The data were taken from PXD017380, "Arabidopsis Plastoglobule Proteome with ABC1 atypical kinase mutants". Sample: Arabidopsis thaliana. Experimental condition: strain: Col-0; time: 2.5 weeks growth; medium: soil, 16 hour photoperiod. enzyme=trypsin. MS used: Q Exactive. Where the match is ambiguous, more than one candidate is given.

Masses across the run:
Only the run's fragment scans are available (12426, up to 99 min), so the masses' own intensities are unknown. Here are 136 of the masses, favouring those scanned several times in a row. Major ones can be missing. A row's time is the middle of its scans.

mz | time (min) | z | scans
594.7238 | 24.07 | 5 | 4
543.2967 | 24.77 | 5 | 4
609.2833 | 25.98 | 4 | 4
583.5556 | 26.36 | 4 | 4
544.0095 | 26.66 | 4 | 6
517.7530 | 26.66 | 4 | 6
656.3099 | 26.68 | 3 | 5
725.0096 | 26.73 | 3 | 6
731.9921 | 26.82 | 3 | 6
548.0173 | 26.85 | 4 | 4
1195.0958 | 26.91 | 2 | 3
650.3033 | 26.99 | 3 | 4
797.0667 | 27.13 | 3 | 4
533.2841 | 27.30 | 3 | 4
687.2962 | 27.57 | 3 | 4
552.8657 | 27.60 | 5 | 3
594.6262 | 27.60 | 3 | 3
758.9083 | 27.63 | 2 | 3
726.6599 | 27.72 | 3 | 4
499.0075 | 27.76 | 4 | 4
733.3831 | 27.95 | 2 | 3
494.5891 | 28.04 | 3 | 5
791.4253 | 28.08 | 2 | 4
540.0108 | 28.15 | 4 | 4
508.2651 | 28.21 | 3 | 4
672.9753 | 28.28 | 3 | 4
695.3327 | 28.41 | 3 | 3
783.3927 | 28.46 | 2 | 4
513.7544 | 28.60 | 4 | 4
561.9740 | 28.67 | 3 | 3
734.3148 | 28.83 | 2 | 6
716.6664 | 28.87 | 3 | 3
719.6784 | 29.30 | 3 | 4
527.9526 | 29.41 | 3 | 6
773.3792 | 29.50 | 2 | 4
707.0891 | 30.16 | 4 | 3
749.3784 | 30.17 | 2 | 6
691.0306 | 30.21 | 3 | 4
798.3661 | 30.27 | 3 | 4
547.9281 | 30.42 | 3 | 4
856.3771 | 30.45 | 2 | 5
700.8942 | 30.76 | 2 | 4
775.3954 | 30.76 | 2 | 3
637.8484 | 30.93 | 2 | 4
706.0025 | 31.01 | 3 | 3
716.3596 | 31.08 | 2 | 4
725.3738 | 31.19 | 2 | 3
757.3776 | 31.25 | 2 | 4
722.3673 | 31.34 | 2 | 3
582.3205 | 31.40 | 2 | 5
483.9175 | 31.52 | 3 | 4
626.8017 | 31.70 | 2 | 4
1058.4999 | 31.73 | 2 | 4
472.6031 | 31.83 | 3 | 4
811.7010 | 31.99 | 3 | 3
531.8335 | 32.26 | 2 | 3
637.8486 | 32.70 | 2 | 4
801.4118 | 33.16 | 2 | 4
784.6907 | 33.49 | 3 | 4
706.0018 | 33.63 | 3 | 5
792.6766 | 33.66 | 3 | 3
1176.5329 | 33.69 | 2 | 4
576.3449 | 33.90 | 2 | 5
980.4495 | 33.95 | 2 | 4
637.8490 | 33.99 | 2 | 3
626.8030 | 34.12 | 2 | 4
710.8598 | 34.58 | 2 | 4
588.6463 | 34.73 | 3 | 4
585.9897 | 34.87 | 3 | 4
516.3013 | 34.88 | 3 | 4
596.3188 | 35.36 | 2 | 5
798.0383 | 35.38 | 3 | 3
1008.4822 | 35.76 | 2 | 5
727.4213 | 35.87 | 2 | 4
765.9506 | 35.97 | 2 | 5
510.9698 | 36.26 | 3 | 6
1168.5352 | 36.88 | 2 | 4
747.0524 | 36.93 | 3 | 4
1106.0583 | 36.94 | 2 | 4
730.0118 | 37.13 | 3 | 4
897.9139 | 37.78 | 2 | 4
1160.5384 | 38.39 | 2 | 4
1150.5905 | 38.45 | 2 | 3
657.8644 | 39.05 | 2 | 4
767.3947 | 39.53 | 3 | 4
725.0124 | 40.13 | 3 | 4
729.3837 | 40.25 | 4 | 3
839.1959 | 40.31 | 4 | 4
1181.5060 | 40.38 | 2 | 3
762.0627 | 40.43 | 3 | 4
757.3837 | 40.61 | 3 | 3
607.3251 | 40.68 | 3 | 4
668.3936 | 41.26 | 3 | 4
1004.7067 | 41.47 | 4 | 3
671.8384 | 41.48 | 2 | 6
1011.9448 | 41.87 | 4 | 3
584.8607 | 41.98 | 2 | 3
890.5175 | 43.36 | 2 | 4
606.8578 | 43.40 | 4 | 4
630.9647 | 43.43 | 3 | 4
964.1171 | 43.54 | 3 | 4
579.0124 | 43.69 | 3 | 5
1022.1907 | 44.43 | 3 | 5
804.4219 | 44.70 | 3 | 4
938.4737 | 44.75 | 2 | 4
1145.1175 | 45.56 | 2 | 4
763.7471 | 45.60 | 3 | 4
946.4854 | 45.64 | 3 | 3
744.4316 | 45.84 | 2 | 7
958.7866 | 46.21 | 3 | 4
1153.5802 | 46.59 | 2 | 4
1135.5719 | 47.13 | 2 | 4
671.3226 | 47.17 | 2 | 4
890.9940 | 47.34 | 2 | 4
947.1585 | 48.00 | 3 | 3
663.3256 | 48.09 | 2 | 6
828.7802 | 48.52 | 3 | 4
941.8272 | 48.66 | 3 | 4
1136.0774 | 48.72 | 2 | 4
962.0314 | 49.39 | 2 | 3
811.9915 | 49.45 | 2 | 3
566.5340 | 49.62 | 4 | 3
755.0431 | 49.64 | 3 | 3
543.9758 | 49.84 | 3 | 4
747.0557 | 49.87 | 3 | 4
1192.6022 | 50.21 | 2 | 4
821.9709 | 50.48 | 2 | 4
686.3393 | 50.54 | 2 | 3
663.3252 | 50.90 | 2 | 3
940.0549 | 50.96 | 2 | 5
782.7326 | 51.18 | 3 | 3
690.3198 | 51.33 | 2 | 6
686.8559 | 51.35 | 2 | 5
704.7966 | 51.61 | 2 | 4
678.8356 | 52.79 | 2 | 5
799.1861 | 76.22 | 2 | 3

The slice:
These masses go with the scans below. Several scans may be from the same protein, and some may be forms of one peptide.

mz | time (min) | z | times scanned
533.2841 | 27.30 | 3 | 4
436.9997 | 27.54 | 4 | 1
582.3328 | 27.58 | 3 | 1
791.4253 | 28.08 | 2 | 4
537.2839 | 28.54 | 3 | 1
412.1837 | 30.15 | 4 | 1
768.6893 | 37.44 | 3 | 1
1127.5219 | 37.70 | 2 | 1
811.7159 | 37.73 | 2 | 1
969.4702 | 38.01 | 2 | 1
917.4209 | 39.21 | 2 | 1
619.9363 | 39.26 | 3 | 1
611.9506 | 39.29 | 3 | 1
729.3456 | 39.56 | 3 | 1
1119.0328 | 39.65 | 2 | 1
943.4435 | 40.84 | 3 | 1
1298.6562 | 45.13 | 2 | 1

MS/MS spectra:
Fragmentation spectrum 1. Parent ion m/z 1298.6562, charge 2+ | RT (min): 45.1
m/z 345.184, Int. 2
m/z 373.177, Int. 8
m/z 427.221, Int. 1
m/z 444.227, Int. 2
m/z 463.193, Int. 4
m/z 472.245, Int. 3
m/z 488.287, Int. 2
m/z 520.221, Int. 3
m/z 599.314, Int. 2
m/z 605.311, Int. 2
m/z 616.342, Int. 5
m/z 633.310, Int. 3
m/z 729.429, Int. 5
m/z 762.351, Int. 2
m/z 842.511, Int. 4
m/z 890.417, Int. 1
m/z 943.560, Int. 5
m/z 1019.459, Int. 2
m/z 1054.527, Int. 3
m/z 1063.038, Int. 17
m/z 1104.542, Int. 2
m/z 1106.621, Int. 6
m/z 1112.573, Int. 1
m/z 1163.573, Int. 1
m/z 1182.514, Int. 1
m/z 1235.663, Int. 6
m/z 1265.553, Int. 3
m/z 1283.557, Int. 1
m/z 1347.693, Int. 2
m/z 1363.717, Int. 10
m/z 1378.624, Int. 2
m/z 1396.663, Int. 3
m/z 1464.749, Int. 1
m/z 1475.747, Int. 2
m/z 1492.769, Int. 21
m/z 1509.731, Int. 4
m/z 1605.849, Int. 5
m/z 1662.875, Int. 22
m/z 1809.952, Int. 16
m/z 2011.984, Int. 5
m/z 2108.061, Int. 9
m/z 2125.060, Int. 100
Call: VSGEVPW[+31.9898]FGIEQEYTLLQQNVK
Certainty: probable, 90%
Could also be: none in contention
Explained peaks: 2125.060 -> y17, 1662.875 -> y14, 1492.769 -> y12, 1063.038 -> y17++, 1809.952 -> y15, 1363.717 -> y11, 2108.061 -> y17-NH3, 373.177 -> b4, 1235.663 -> y10, 1106.621 -> y9, 943.560 -> y8, 1605.849 -> y13, 729.429 -> y6, 616.342 -> y5, 842.511 -> y7, 520.221 -> internal PW[+31.9898]FG, 1054.527 -> y17-NH3++, 472.245 -> b5, 762.351 -> internal PW[+31.9898]FGIE, 1475.747 -> y12-NH3, 488.287 -> y4, 1104.542 -> b10, 599.314 -> y5-NH3, 1112.573 -> y18++

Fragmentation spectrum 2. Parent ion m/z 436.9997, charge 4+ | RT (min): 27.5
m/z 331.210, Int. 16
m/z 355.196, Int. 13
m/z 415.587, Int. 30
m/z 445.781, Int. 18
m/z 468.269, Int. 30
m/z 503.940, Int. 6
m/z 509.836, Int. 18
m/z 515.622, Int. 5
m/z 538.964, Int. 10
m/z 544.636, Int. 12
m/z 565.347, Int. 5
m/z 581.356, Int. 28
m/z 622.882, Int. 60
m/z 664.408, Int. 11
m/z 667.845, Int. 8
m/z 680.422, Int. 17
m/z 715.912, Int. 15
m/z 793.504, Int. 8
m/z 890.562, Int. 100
Call: LSNGEPEKPLVIHVGR
Certainty: confident, 99%
Could also be: none in contention
Explained peaks: 890.562 -> y8, 622.882 -> y11++, 415.587 -> y11+++, 468.269 -> y4, 581.356 -> y5, 509.836 -> y9++, 445.781 -> y8++, 680.422 -> y6, 331.210 -> y3, 715.912 -> y13++, 355.196 -> internal PEK, 544.636 -> y15+++, 664.408 -> internal PEKPLV, 793.504 -> y7, 565.347 -> y10-H2O++, 515.622 -> y14+++

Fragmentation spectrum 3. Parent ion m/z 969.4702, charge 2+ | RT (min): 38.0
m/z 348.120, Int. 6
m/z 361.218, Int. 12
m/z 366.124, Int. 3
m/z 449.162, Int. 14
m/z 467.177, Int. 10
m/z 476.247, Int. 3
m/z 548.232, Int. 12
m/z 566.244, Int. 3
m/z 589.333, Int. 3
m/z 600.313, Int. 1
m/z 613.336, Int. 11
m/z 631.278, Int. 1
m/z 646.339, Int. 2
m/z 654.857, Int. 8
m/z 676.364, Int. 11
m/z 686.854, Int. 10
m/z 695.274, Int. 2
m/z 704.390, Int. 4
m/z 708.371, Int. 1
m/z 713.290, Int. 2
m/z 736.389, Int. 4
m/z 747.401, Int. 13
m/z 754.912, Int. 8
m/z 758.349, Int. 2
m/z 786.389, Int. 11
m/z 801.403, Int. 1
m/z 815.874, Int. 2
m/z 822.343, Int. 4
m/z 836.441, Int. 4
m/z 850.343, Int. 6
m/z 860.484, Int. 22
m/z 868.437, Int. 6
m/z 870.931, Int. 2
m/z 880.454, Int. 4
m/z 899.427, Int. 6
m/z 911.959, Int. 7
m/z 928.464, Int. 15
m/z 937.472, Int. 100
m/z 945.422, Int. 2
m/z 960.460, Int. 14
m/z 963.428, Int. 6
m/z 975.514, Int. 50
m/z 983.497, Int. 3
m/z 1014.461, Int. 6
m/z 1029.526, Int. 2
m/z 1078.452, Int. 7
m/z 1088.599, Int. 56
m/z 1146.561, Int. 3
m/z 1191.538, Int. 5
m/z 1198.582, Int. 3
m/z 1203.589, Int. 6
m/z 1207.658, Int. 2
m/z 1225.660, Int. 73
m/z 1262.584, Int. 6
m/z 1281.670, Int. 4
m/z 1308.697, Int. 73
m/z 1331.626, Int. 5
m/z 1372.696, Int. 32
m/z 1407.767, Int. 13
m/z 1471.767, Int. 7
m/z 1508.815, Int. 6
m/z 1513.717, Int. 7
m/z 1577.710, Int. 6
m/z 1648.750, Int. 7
Call: DSYTVM[+15.9949]HLDLASLDSVR
Certainty: confident, 99%
Could also be: none in contention
Explained peaks: 937.472 -> precursor-CH4SO++, 1308.697 -> y12-CH4SO, 1225.660 -> y11, 1088.599 -> y10, 975.514 -> y9, 1372.696 -> y12, 860.484 -> y8, 960.460 -> precursor-H2O++, 449.162 -> b4-H2O, 747.401 -> y7, 1407.767 -> y13-CH4SO, 548.232 -> b5-H2O, 361.218 -> y3, 613.336 -> y11++, 676.364 -> y6, 686.854 -> y12++, 467.177 -> b4, 1513.717 -> b14-CH4SO, 1078.452 -> b9, 1471.767 -> y13, 911.959 -> y16++, 850.343 -> b7, 1508.815 -> y14-CH4SO, 1577.710 -> b14, 868.437 -> y15++, 899.427 -> b8-CH4SO, 963.428 -> b8, 1014.461 -> b9-CH4SO, 348.120 -> b3-H2O, 1262.584 -> b11, 1191.538 -> b10, 836.441 -> y15-CH4SO++, 736.389 -> y13++, 822.343 -> a7, 704.390 -> y13-CH4SO++, 589.333 -> y5, 1198.582 -> b11-CH4SO, 366.124 -> b3, 476.247 -> y4, 566.244 -> b5, 713.290 -> b6, 1207.658 -> y11-H2O, 945.422 -> b8-H2O, 695.274 -> b6-H2O

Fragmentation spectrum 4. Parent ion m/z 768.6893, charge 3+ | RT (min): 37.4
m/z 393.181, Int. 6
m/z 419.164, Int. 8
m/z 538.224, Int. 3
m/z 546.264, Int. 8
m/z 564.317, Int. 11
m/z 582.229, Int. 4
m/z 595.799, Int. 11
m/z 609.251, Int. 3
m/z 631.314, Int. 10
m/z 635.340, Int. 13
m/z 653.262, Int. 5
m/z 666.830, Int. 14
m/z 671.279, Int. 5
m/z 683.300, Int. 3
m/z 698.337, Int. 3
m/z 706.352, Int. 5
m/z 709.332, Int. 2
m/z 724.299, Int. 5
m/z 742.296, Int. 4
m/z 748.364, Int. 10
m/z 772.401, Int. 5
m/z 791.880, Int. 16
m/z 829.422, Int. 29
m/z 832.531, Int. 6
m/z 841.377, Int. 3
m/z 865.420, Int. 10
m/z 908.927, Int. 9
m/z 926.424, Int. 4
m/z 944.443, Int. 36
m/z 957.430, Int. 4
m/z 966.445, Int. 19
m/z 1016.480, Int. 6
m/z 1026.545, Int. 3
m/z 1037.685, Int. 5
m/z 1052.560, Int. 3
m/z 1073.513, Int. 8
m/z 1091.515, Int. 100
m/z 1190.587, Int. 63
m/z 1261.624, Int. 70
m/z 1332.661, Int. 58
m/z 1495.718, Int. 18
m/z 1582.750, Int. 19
Call: SDAVDSFSYAAVFDGHAGSSSVK
Certainty: confident, 99%
Could also be: none in contention
Explained peaks: 1091.515 -> y11, 1261.624 -> y13, 1190.587 -> y12, 1332.661 -> y14, 944.443 -> y10, 829.422 -> y9, 1582.750 -> y16, 966.445 -> y19++, 1495.718 -> y15, 791.880 -> y16++, 666.830 -> y14++, 635.340 -> y7, 595.799 -> y12++, 865.420 -> y17++, 748.364 -> y15++, 631.314 -> y13++, 908.927 -> y18++, 546.264 -> y11++, 1073.513 -> y11-H2O, 393.181 -> internal SYAA, 772.401 -> y8, 957.430 -> y19-H2O++, 926.424 -> y10-H2O

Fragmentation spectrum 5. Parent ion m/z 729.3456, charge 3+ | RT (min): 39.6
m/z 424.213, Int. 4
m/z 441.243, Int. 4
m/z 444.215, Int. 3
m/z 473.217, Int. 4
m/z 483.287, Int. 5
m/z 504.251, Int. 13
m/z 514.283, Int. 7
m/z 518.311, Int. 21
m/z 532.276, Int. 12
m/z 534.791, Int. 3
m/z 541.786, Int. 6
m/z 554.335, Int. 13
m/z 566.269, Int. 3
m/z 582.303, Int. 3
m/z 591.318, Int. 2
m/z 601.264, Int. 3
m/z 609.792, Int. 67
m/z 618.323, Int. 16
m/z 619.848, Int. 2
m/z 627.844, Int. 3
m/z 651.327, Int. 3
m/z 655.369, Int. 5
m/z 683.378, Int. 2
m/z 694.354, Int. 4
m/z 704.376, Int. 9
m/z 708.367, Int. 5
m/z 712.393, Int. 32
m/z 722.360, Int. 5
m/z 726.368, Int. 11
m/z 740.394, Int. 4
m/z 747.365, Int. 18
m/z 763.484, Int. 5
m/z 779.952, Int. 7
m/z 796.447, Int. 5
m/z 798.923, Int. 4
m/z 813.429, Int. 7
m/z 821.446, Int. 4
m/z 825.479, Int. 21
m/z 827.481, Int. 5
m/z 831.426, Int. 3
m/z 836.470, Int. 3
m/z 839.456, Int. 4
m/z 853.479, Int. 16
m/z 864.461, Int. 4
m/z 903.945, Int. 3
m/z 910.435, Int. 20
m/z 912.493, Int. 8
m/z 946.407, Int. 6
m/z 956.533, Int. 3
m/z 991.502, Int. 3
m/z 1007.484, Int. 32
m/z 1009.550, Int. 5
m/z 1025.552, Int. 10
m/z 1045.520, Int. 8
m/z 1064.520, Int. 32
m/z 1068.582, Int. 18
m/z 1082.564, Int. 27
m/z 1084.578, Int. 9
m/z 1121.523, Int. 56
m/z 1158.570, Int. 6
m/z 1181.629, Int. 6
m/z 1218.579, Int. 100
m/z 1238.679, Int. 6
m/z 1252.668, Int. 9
Call: unassigned

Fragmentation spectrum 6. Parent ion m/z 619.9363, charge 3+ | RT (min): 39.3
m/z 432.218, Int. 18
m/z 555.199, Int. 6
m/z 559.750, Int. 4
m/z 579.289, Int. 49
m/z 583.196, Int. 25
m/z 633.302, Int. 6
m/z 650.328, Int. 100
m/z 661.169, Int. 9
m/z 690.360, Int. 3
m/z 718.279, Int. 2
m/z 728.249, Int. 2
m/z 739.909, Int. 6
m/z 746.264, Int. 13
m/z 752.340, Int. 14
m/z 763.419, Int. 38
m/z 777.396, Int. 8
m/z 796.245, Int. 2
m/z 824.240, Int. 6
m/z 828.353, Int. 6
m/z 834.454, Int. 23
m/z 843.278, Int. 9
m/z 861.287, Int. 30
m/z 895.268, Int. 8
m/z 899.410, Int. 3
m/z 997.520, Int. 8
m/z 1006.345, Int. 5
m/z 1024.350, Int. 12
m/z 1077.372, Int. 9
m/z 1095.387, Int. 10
Call: SIDAGDYDYAIAFQER plus an aluminium ion in place of three protons (+23.958 Da), site not determined
Certainty: probable, 90%
Could also be: none in contention
Explained peaks: 650.328 -> y5, 579.289 -> y4, 763.419 -> y6, 861.287 -> b8, 583.196 -> b6, 834.454 -> y7, 432.218 -> y3, 746.264 -> b7, 1024.350 -> b9, 1095.387 -> b10, 1077.372 -> b10-H2O, 843.278 -> b8-H2O, 997.520 -> y8, 555.199 -> a6, 633.302 -> y5-NH3, 1006.345 -> b9-H2O, 728.249 -> b7-H2O

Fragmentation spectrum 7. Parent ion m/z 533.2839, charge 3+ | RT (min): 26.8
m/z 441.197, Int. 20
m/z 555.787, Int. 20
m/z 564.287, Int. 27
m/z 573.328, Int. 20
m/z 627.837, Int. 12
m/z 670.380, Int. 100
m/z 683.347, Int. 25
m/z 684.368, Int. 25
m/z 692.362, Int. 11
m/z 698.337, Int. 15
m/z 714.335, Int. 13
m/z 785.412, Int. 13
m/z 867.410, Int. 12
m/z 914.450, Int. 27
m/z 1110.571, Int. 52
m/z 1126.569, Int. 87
Call: TIEKP[+15.9949]VEDPSELPK
Certainty: possible, 60%
Could also be: another sequence or form (possible, 40%)
Explained peaks: 670.380 -> y6, 1126.569 -> y10, 914.450 -> y8, 683.347 -> y12-H2O++, 573.328 -> y5, 785.412 -> y7, 627.837 -> y11++, 692.362 -> y12++

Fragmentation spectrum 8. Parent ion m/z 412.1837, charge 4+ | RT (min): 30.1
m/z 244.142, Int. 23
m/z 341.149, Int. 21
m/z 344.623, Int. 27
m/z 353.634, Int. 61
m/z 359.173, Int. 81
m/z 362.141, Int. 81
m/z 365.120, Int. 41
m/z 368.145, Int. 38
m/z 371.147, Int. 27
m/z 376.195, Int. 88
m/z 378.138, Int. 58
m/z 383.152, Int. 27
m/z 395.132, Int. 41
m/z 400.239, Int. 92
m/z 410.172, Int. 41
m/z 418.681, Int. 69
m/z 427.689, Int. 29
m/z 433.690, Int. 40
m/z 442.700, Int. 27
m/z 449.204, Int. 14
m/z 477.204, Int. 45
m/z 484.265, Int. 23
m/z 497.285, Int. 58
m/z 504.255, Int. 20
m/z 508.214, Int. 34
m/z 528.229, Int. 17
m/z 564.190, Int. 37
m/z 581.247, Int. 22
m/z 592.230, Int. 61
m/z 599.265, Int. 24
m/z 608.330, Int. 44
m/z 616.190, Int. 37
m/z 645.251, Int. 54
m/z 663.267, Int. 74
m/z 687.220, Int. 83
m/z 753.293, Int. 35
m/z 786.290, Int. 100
Call: TM[+15.9949]EVDAVIGADGANSR with an aluminium ion in place of three protons (+23.958 Da); the site is not settled
Certainty: possible, 40%
Could also be: another sequence or form (possible, 60%)
Explained peaks: 786.290 -> b7, 376.195 -> y3, 687.220 -> b6, 359.173 -> y3-NH3, 378.138 -> b3, 477.204 -> b4, 616.190 -> b5, 244.142 -> y2-H2O, 504.255 -> y5

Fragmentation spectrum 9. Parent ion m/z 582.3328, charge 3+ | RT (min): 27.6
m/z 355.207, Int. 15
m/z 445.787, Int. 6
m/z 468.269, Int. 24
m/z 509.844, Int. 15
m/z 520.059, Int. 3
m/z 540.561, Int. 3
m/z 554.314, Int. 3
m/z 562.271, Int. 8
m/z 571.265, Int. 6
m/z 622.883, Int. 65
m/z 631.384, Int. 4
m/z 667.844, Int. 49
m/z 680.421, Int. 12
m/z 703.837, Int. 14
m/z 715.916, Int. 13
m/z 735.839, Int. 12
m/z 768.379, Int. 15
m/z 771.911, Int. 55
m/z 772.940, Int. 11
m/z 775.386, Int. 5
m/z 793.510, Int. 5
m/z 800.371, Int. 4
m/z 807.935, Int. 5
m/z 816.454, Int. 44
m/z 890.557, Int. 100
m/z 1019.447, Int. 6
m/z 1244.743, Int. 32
Same neutral mass as scan 2, in a different charge state and at about the same time. The peaks in common include scan 2's y4, y6, y7, y8, y8++, y9++, y11++ and y13++.
Call: LSNGEPEKPLVIHVGR
Certainty: confident, 99%
Could also be: none in contention
Explained peaks: 890.557 -> y8, 622.883 -> y11++, 816.454 -> y15++, 1244.743 -> y11, 468.269 -> y4, 509.844 -> y9++, 715.916 -> y13++, 680.421 -> y6, 772.940 -> y14++, 445.787 -> y8++, 793.510 -> y7, 807.935 -> y15-NH3++

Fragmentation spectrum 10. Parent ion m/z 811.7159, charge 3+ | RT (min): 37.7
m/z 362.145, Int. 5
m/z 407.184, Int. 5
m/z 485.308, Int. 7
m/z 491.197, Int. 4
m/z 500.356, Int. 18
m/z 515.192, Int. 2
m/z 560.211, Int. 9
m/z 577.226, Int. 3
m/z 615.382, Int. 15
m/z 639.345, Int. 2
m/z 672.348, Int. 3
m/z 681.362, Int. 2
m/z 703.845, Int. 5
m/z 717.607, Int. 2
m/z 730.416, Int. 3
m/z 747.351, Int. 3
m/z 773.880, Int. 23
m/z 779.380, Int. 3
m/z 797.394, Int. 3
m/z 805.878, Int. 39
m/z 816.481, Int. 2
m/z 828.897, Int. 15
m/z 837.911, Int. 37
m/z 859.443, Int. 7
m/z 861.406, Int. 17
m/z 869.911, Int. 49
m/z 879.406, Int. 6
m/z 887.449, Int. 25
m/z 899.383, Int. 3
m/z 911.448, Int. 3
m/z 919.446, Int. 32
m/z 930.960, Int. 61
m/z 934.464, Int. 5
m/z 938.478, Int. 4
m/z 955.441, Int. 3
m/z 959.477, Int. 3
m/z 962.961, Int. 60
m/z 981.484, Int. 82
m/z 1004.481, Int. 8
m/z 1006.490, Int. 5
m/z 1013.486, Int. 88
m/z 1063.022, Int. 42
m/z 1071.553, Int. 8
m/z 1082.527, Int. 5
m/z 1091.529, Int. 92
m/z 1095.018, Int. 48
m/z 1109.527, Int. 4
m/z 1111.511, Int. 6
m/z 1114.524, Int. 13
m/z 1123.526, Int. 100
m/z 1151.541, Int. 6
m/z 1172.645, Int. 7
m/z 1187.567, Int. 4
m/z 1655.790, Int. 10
Call: WGYTSVQGFRDEM[+15.9949]EDDIVIR at M+1
Certainty: confident, 99%
Could also be: none in contention
Explained peaks: 1123.526 -> y19++, 1091.529 -> y19-CH4SO++, 1013.486 -> y17++, 981.484 -> y17-CH4SO++, 930.960 -> y16-CH4SO++, 962.961 -> y16++, 869.911 -> y14++, 1095.018 -> y18++, 1063.022 -> y18-CH4SO++, 805.878 -> y13++, 837.911 -> y14-CH4SO++, 919.446 -> y15++, 887.449 -> y15-CH4SO++, 773.880 -> y13-CH4SO++, 500.356 -> y4, 861.406 -> b8-H2O, 615.382 -> y5, 1114.524 -> y19-H2O++, 1004.481 -> y17-H2O++, 859.443 -> y7, 879.406 -> b8, 1006.490 -> y8, 703.845 -> y11++, 730.416 -> y6

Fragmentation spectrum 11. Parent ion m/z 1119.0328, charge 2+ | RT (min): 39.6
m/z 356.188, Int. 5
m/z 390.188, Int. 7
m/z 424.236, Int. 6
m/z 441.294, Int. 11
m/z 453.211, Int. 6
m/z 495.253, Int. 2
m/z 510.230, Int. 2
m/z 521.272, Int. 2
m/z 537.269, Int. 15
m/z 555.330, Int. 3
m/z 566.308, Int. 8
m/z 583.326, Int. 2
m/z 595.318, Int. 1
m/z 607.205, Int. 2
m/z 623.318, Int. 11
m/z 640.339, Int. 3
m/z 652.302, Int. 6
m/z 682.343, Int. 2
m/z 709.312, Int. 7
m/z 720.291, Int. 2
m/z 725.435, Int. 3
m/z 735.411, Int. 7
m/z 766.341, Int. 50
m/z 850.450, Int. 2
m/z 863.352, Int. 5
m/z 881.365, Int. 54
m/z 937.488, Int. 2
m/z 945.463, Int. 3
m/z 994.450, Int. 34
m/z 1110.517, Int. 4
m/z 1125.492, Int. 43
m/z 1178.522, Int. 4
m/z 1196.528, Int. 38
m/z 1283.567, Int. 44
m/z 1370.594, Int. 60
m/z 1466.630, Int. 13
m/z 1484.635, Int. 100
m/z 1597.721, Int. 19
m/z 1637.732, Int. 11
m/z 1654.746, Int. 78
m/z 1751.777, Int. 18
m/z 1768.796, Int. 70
Call: GLAGGLNGLNSSAMIDGGDFDGAK
Certainty: confident, 99%
Could also be: none in contention
Explained peaks: 1484.635 -> y15, 1654.746 -> y17, 1768.796 -> y18, 1370.594 -> y14, 881.365 -> y9, 766.341 -> y8, 1283.567 -> y13, 1125.492 -> y11, 1196.528 -> y12, 994.450 -> y10, 1597.721 -> y16, 1751.777 -> y18-NH3, 537.269 -> y5, 1466.630 -> y15-H2O, 1637.732 -> y17-NH3, 623.318 -> b8-NH3, 735.411 -> b9-H2O, 709.312 -> y7, 652.302 -> y6, 863.352 -> y9-H2O, 1178.522 -> y12-H2O, 1110.517 -> precursor-NH3++, 555.330 -> a7, 640.339 -> b8, 583.326 -> b7, 937.488 -> b11-NH3, 850.450 -> b10-NH3

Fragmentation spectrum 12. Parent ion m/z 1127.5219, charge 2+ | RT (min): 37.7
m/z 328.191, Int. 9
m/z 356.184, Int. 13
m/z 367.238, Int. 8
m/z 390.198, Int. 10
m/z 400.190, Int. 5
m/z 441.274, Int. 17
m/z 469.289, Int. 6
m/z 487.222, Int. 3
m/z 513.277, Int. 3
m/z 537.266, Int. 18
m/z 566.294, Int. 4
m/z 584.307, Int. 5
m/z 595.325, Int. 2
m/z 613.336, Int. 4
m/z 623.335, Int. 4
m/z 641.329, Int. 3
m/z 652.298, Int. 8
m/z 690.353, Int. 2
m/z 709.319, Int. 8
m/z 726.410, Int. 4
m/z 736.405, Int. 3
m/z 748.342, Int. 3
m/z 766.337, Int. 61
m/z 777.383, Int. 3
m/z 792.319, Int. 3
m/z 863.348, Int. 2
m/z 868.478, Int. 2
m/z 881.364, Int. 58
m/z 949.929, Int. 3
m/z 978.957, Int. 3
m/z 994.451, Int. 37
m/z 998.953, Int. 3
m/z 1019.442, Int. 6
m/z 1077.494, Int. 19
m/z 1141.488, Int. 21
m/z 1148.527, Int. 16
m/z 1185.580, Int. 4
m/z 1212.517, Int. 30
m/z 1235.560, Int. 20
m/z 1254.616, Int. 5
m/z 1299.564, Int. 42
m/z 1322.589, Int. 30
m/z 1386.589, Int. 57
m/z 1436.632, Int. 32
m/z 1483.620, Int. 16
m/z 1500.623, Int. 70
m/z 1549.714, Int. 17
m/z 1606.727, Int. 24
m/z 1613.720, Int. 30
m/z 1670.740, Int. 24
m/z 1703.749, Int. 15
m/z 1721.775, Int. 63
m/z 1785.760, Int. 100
Compared with scan 11, the neutral mass is about 16.98 Da heavier. Recurring here: that scan's y5, y6, y7, y8, y9 and y10. Shifted by that mass: that scan's y18 to 1785.760.
Call: GLAGGLN[+0.9840]GLNSSAM[+15.9949]IDGGDFDGAK
Certainty: confident, 99%
Could also be: none in contention
Explained peaks: 1785.760 -> y18, 1500.623 -> y15, 1721.775 -> y18-CH4SO, 766.337 -> y8, 881.364 -> y9, 1386.589 -> y14, 1299.564 -> y13, 994.451 -> y10, 1436.632 -> y15-CH4SO, 1212.517 -> y12, 1322.589 -> y14-CH4SO, 1613.720 -> y16, 1670.740 -> y17, 1141.488 -> y11, 1235.560 -> y13-CH4SO, 1077.494 -> y11-CH4SO, 537.266 -> y5, 1549.714 -> y16-CH4SO, 1483.620 -> y15-NH3, 1148.527 -> y12-CH4SO, 390.198 -> y4, 652.298 -> y6, 709.319 -> y7, 584.307 -> b7, 566.294 -> b7-H2O, 613.336 -> a8, 949.929 -> y19++, 641.329 -> b8, 736.405 -> b9-H2O, 863.348 -> y9-H2O

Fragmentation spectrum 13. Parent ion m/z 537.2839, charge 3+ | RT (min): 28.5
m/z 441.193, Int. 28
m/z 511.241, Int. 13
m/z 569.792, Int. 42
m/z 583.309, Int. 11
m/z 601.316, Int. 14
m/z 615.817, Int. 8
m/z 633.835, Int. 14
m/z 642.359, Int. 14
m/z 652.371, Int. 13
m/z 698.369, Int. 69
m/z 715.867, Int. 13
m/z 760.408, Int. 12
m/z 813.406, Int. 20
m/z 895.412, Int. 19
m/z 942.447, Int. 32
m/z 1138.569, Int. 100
Call: TIEKPVEDPS[+27.9949]ELPK
Certainty: unlikely, 35%
Could also be: another sequence or form (likely, 65%)
Explained peaks: 1138.569 -> y10, 698.369 -> y6, 569.792 -> y10++, 942.447 -> y8, 813.406 -> y7, 633.835 -> y11++, 601.316 -> y5, 583.309 -> y5-H2O

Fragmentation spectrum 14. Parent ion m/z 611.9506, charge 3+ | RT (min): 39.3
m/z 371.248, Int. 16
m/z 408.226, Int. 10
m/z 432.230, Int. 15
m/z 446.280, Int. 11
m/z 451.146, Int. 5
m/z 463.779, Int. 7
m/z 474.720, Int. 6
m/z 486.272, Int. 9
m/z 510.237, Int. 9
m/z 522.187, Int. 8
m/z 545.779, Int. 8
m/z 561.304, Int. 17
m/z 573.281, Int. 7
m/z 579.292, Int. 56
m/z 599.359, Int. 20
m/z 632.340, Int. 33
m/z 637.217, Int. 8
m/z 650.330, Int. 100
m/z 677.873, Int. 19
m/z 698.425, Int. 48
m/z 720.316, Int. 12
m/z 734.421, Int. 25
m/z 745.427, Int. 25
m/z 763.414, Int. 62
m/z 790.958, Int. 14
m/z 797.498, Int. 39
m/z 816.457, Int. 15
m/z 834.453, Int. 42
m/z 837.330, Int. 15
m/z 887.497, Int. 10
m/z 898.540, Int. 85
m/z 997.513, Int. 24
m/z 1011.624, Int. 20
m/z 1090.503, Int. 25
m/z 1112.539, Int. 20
Relative to scan 6, this peptide measures about 23.96 Da lighter. Recurring here: scan 6's y4, y5, y6, y7 and y8. Moved by the same mass: scan 6's b8 to 837.330.
Call: SIDAGDYDYAIAFQER
Certainty: probable, 90%
Could also be: none in contention
Explained peaks: 650.330 -> y5, 763.414 -> y6, 579.292 -> y4, 834.453 -> y7, 997.513 -> y8, 1112.539 -> y9, 837.330 -> b8, 451.146 -> internal GDYD

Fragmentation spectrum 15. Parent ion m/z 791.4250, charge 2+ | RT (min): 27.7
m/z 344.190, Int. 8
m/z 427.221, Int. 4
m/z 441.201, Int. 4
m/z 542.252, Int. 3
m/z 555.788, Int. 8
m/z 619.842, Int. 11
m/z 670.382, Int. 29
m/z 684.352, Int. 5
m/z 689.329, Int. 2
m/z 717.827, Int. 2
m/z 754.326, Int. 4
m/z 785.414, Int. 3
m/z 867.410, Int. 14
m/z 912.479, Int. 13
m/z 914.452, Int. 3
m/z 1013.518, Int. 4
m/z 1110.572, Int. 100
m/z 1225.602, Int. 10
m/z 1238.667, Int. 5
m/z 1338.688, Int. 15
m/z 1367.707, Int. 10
Call: TIEKPVEDPSELPK
Certainty: confident, 99%
Could also be: none in contention
Explained peaks: 1110.572 -> y10, 670.382 -> y6, 1338.688 -> b12, 912.479 -> b8, 619.842 -> y11++, 1367.707 -> y12, 1225.602 -> b11, 344.190 -> b3, 555.788 -> y10++, 684.352 -> y12++, 1238.667 -> y11, 427.221 -> internal PSEL, 441.201 -> internal PVED, 1013.518 -> y9, 785.414 -> y7, 914.452 -> y8

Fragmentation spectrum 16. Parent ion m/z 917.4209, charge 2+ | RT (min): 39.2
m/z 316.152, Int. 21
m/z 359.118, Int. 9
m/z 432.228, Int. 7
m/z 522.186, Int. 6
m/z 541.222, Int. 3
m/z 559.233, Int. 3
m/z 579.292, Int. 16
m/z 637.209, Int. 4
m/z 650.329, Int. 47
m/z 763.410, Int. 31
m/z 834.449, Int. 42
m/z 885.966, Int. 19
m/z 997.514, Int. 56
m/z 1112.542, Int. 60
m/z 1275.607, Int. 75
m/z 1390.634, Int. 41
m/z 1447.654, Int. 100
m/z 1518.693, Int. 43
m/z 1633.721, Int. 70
Same neutral mass as scan 14, at another charge and at about the same time. Recurring here: scan 14's y4, y5, y6, y7, y8 and y9.
Call: SIDAGDYDYAIAFQER
Certainty: confident, 99%
Could also be: none in contention
Explained peaks: 1447.654 -> y12, 1275.607 -> y10, 1633.721 -> y14, 1112.542 -> y9, 997.514 -> y8, 650.329 -> y5, 1518.693 -> y13, 834.449 -> y7, 1390.634 -> y11, 763.410 -> y6, 316.152 -> b3, 579.292 -> y4, 359.118 -> internal DAGD, 559.233 -> b6

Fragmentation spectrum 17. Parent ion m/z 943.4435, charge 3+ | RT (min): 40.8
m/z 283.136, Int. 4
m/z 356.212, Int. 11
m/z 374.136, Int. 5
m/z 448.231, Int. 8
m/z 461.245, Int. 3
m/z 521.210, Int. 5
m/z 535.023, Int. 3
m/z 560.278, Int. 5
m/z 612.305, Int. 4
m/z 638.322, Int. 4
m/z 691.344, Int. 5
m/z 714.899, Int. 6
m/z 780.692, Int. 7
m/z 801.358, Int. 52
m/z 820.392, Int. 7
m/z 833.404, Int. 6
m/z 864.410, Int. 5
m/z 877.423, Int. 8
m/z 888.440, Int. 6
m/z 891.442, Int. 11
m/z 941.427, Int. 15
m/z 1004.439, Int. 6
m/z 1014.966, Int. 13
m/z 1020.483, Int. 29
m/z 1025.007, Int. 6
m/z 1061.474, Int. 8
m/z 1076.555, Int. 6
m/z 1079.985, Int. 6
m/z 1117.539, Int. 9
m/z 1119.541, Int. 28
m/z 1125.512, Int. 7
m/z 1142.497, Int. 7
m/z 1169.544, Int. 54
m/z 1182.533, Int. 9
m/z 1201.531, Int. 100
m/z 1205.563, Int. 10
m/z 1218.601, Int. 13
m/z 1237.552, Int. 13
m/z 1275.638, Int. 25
Call: LLEAPM[+15.9949]EFESGGEFGVVEAEKDWSR
Certainty: confident, 99%
Could also be: none in contention
Explained peaks: 1201.531 -> y21++, 1020.483 -> y8, 1119.541 -> y9, 1275.638 -> y11, 941.427 -> y17++, 1014.966 -> y18++, 1218.601 -> y10, 356.212 -> b3, 891.442 -> y7, 1182.533 -> b22-NH3++, 448.231 -> y3, 820.392 -> y6, 833.404 -> y15++, 374.136 -> internal PM[+15.9949]E, 560.278 -> y9++, 691.344 -> y5, 638.322 -> y11++

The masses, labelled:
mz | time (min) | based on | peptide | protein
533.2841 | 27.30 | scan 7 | TIEKP[+15.9949]VEDPSELPK (uncertain) | GLN2, if the peptide is right
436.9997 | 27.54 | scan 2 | LSNGEPEKPLVIHVGR | SQD2
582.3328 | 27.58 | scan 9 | LSNGEPEKPLVIHVGR | SQD2
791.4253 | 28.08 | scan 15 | TIEKPVEDPSELPK | GLN2
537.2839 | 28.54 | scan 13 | TIEKPVEDPS[+27.9949]ELPK (only a guess) | GLN2, if the peptide is right
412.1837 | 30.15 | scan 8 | TM[+15.9949]EVDAVIGADGANSR plus an aluminium ion in place of three protons (+23.958 Da), site not determined (only a guess) | CHLP, if the peptide is right
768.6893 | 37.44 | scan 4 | SDAVDSFSYAAVFDGHAGSSSVK | PPH1
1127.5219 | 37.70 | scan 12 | GLAGGLN[+0.9840]GLNSSAM[+15.9949]IDGGDFDGAK | PORB
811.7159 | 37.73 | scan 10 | WGYTSVQGFRDEM[+15.9949]EDDIVIR at M+1 | PPH1
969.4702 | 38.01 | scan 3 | DSYTVM[+15.9949]HLDLASLDSVR | PORB (or a close relative)
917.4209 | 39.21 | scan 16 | SIDAGDYDYAIAFQER | CHLP
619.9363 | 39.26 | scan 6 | SIDAGDYDYAIAFQER plus an aluminium ion in place of three protons (+23.958 Da), site not determined | CHLP
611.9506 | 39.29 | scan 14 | SIDAGDYDYAIAFQER | CHLP
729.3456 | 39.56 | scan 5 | unknown | -
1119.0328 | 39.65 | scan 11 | GLAGGLNGLNSSAMIDGGDFDGAK | PORB
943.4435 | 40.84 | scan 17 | LLEAPM[+15.9949]EFESGGEFGVVEAEKDWSR | RAF1.1
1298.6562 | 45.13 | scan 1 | VSGEVPW[+31.9898]FGIEQEYTLLQQNVK | GLN2

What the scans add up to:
- Scans 1 and 15: 2 peptides of Glutamine synthetase, chloroplastic/mitochondrial (GLN2, Q43127). These scans cover residues 97-110 and 177-198 of its 430 residues. Scans 7 and 13 may belong here too.
- Scans 3, 11 and 12: 2 peptides of Protochlorophyllide reductase B, chloroplastic (PORB, P21218). These scans cover residues 138-154 and 251-274 of its 401 residues. 1 of the peptides could also come from a close relative.
- Scans 4 and 10: 2 peptides of Protein phosphatase 2C 57 (PPH1, P49599). These scans cover residues 60-102 of its 388 residues.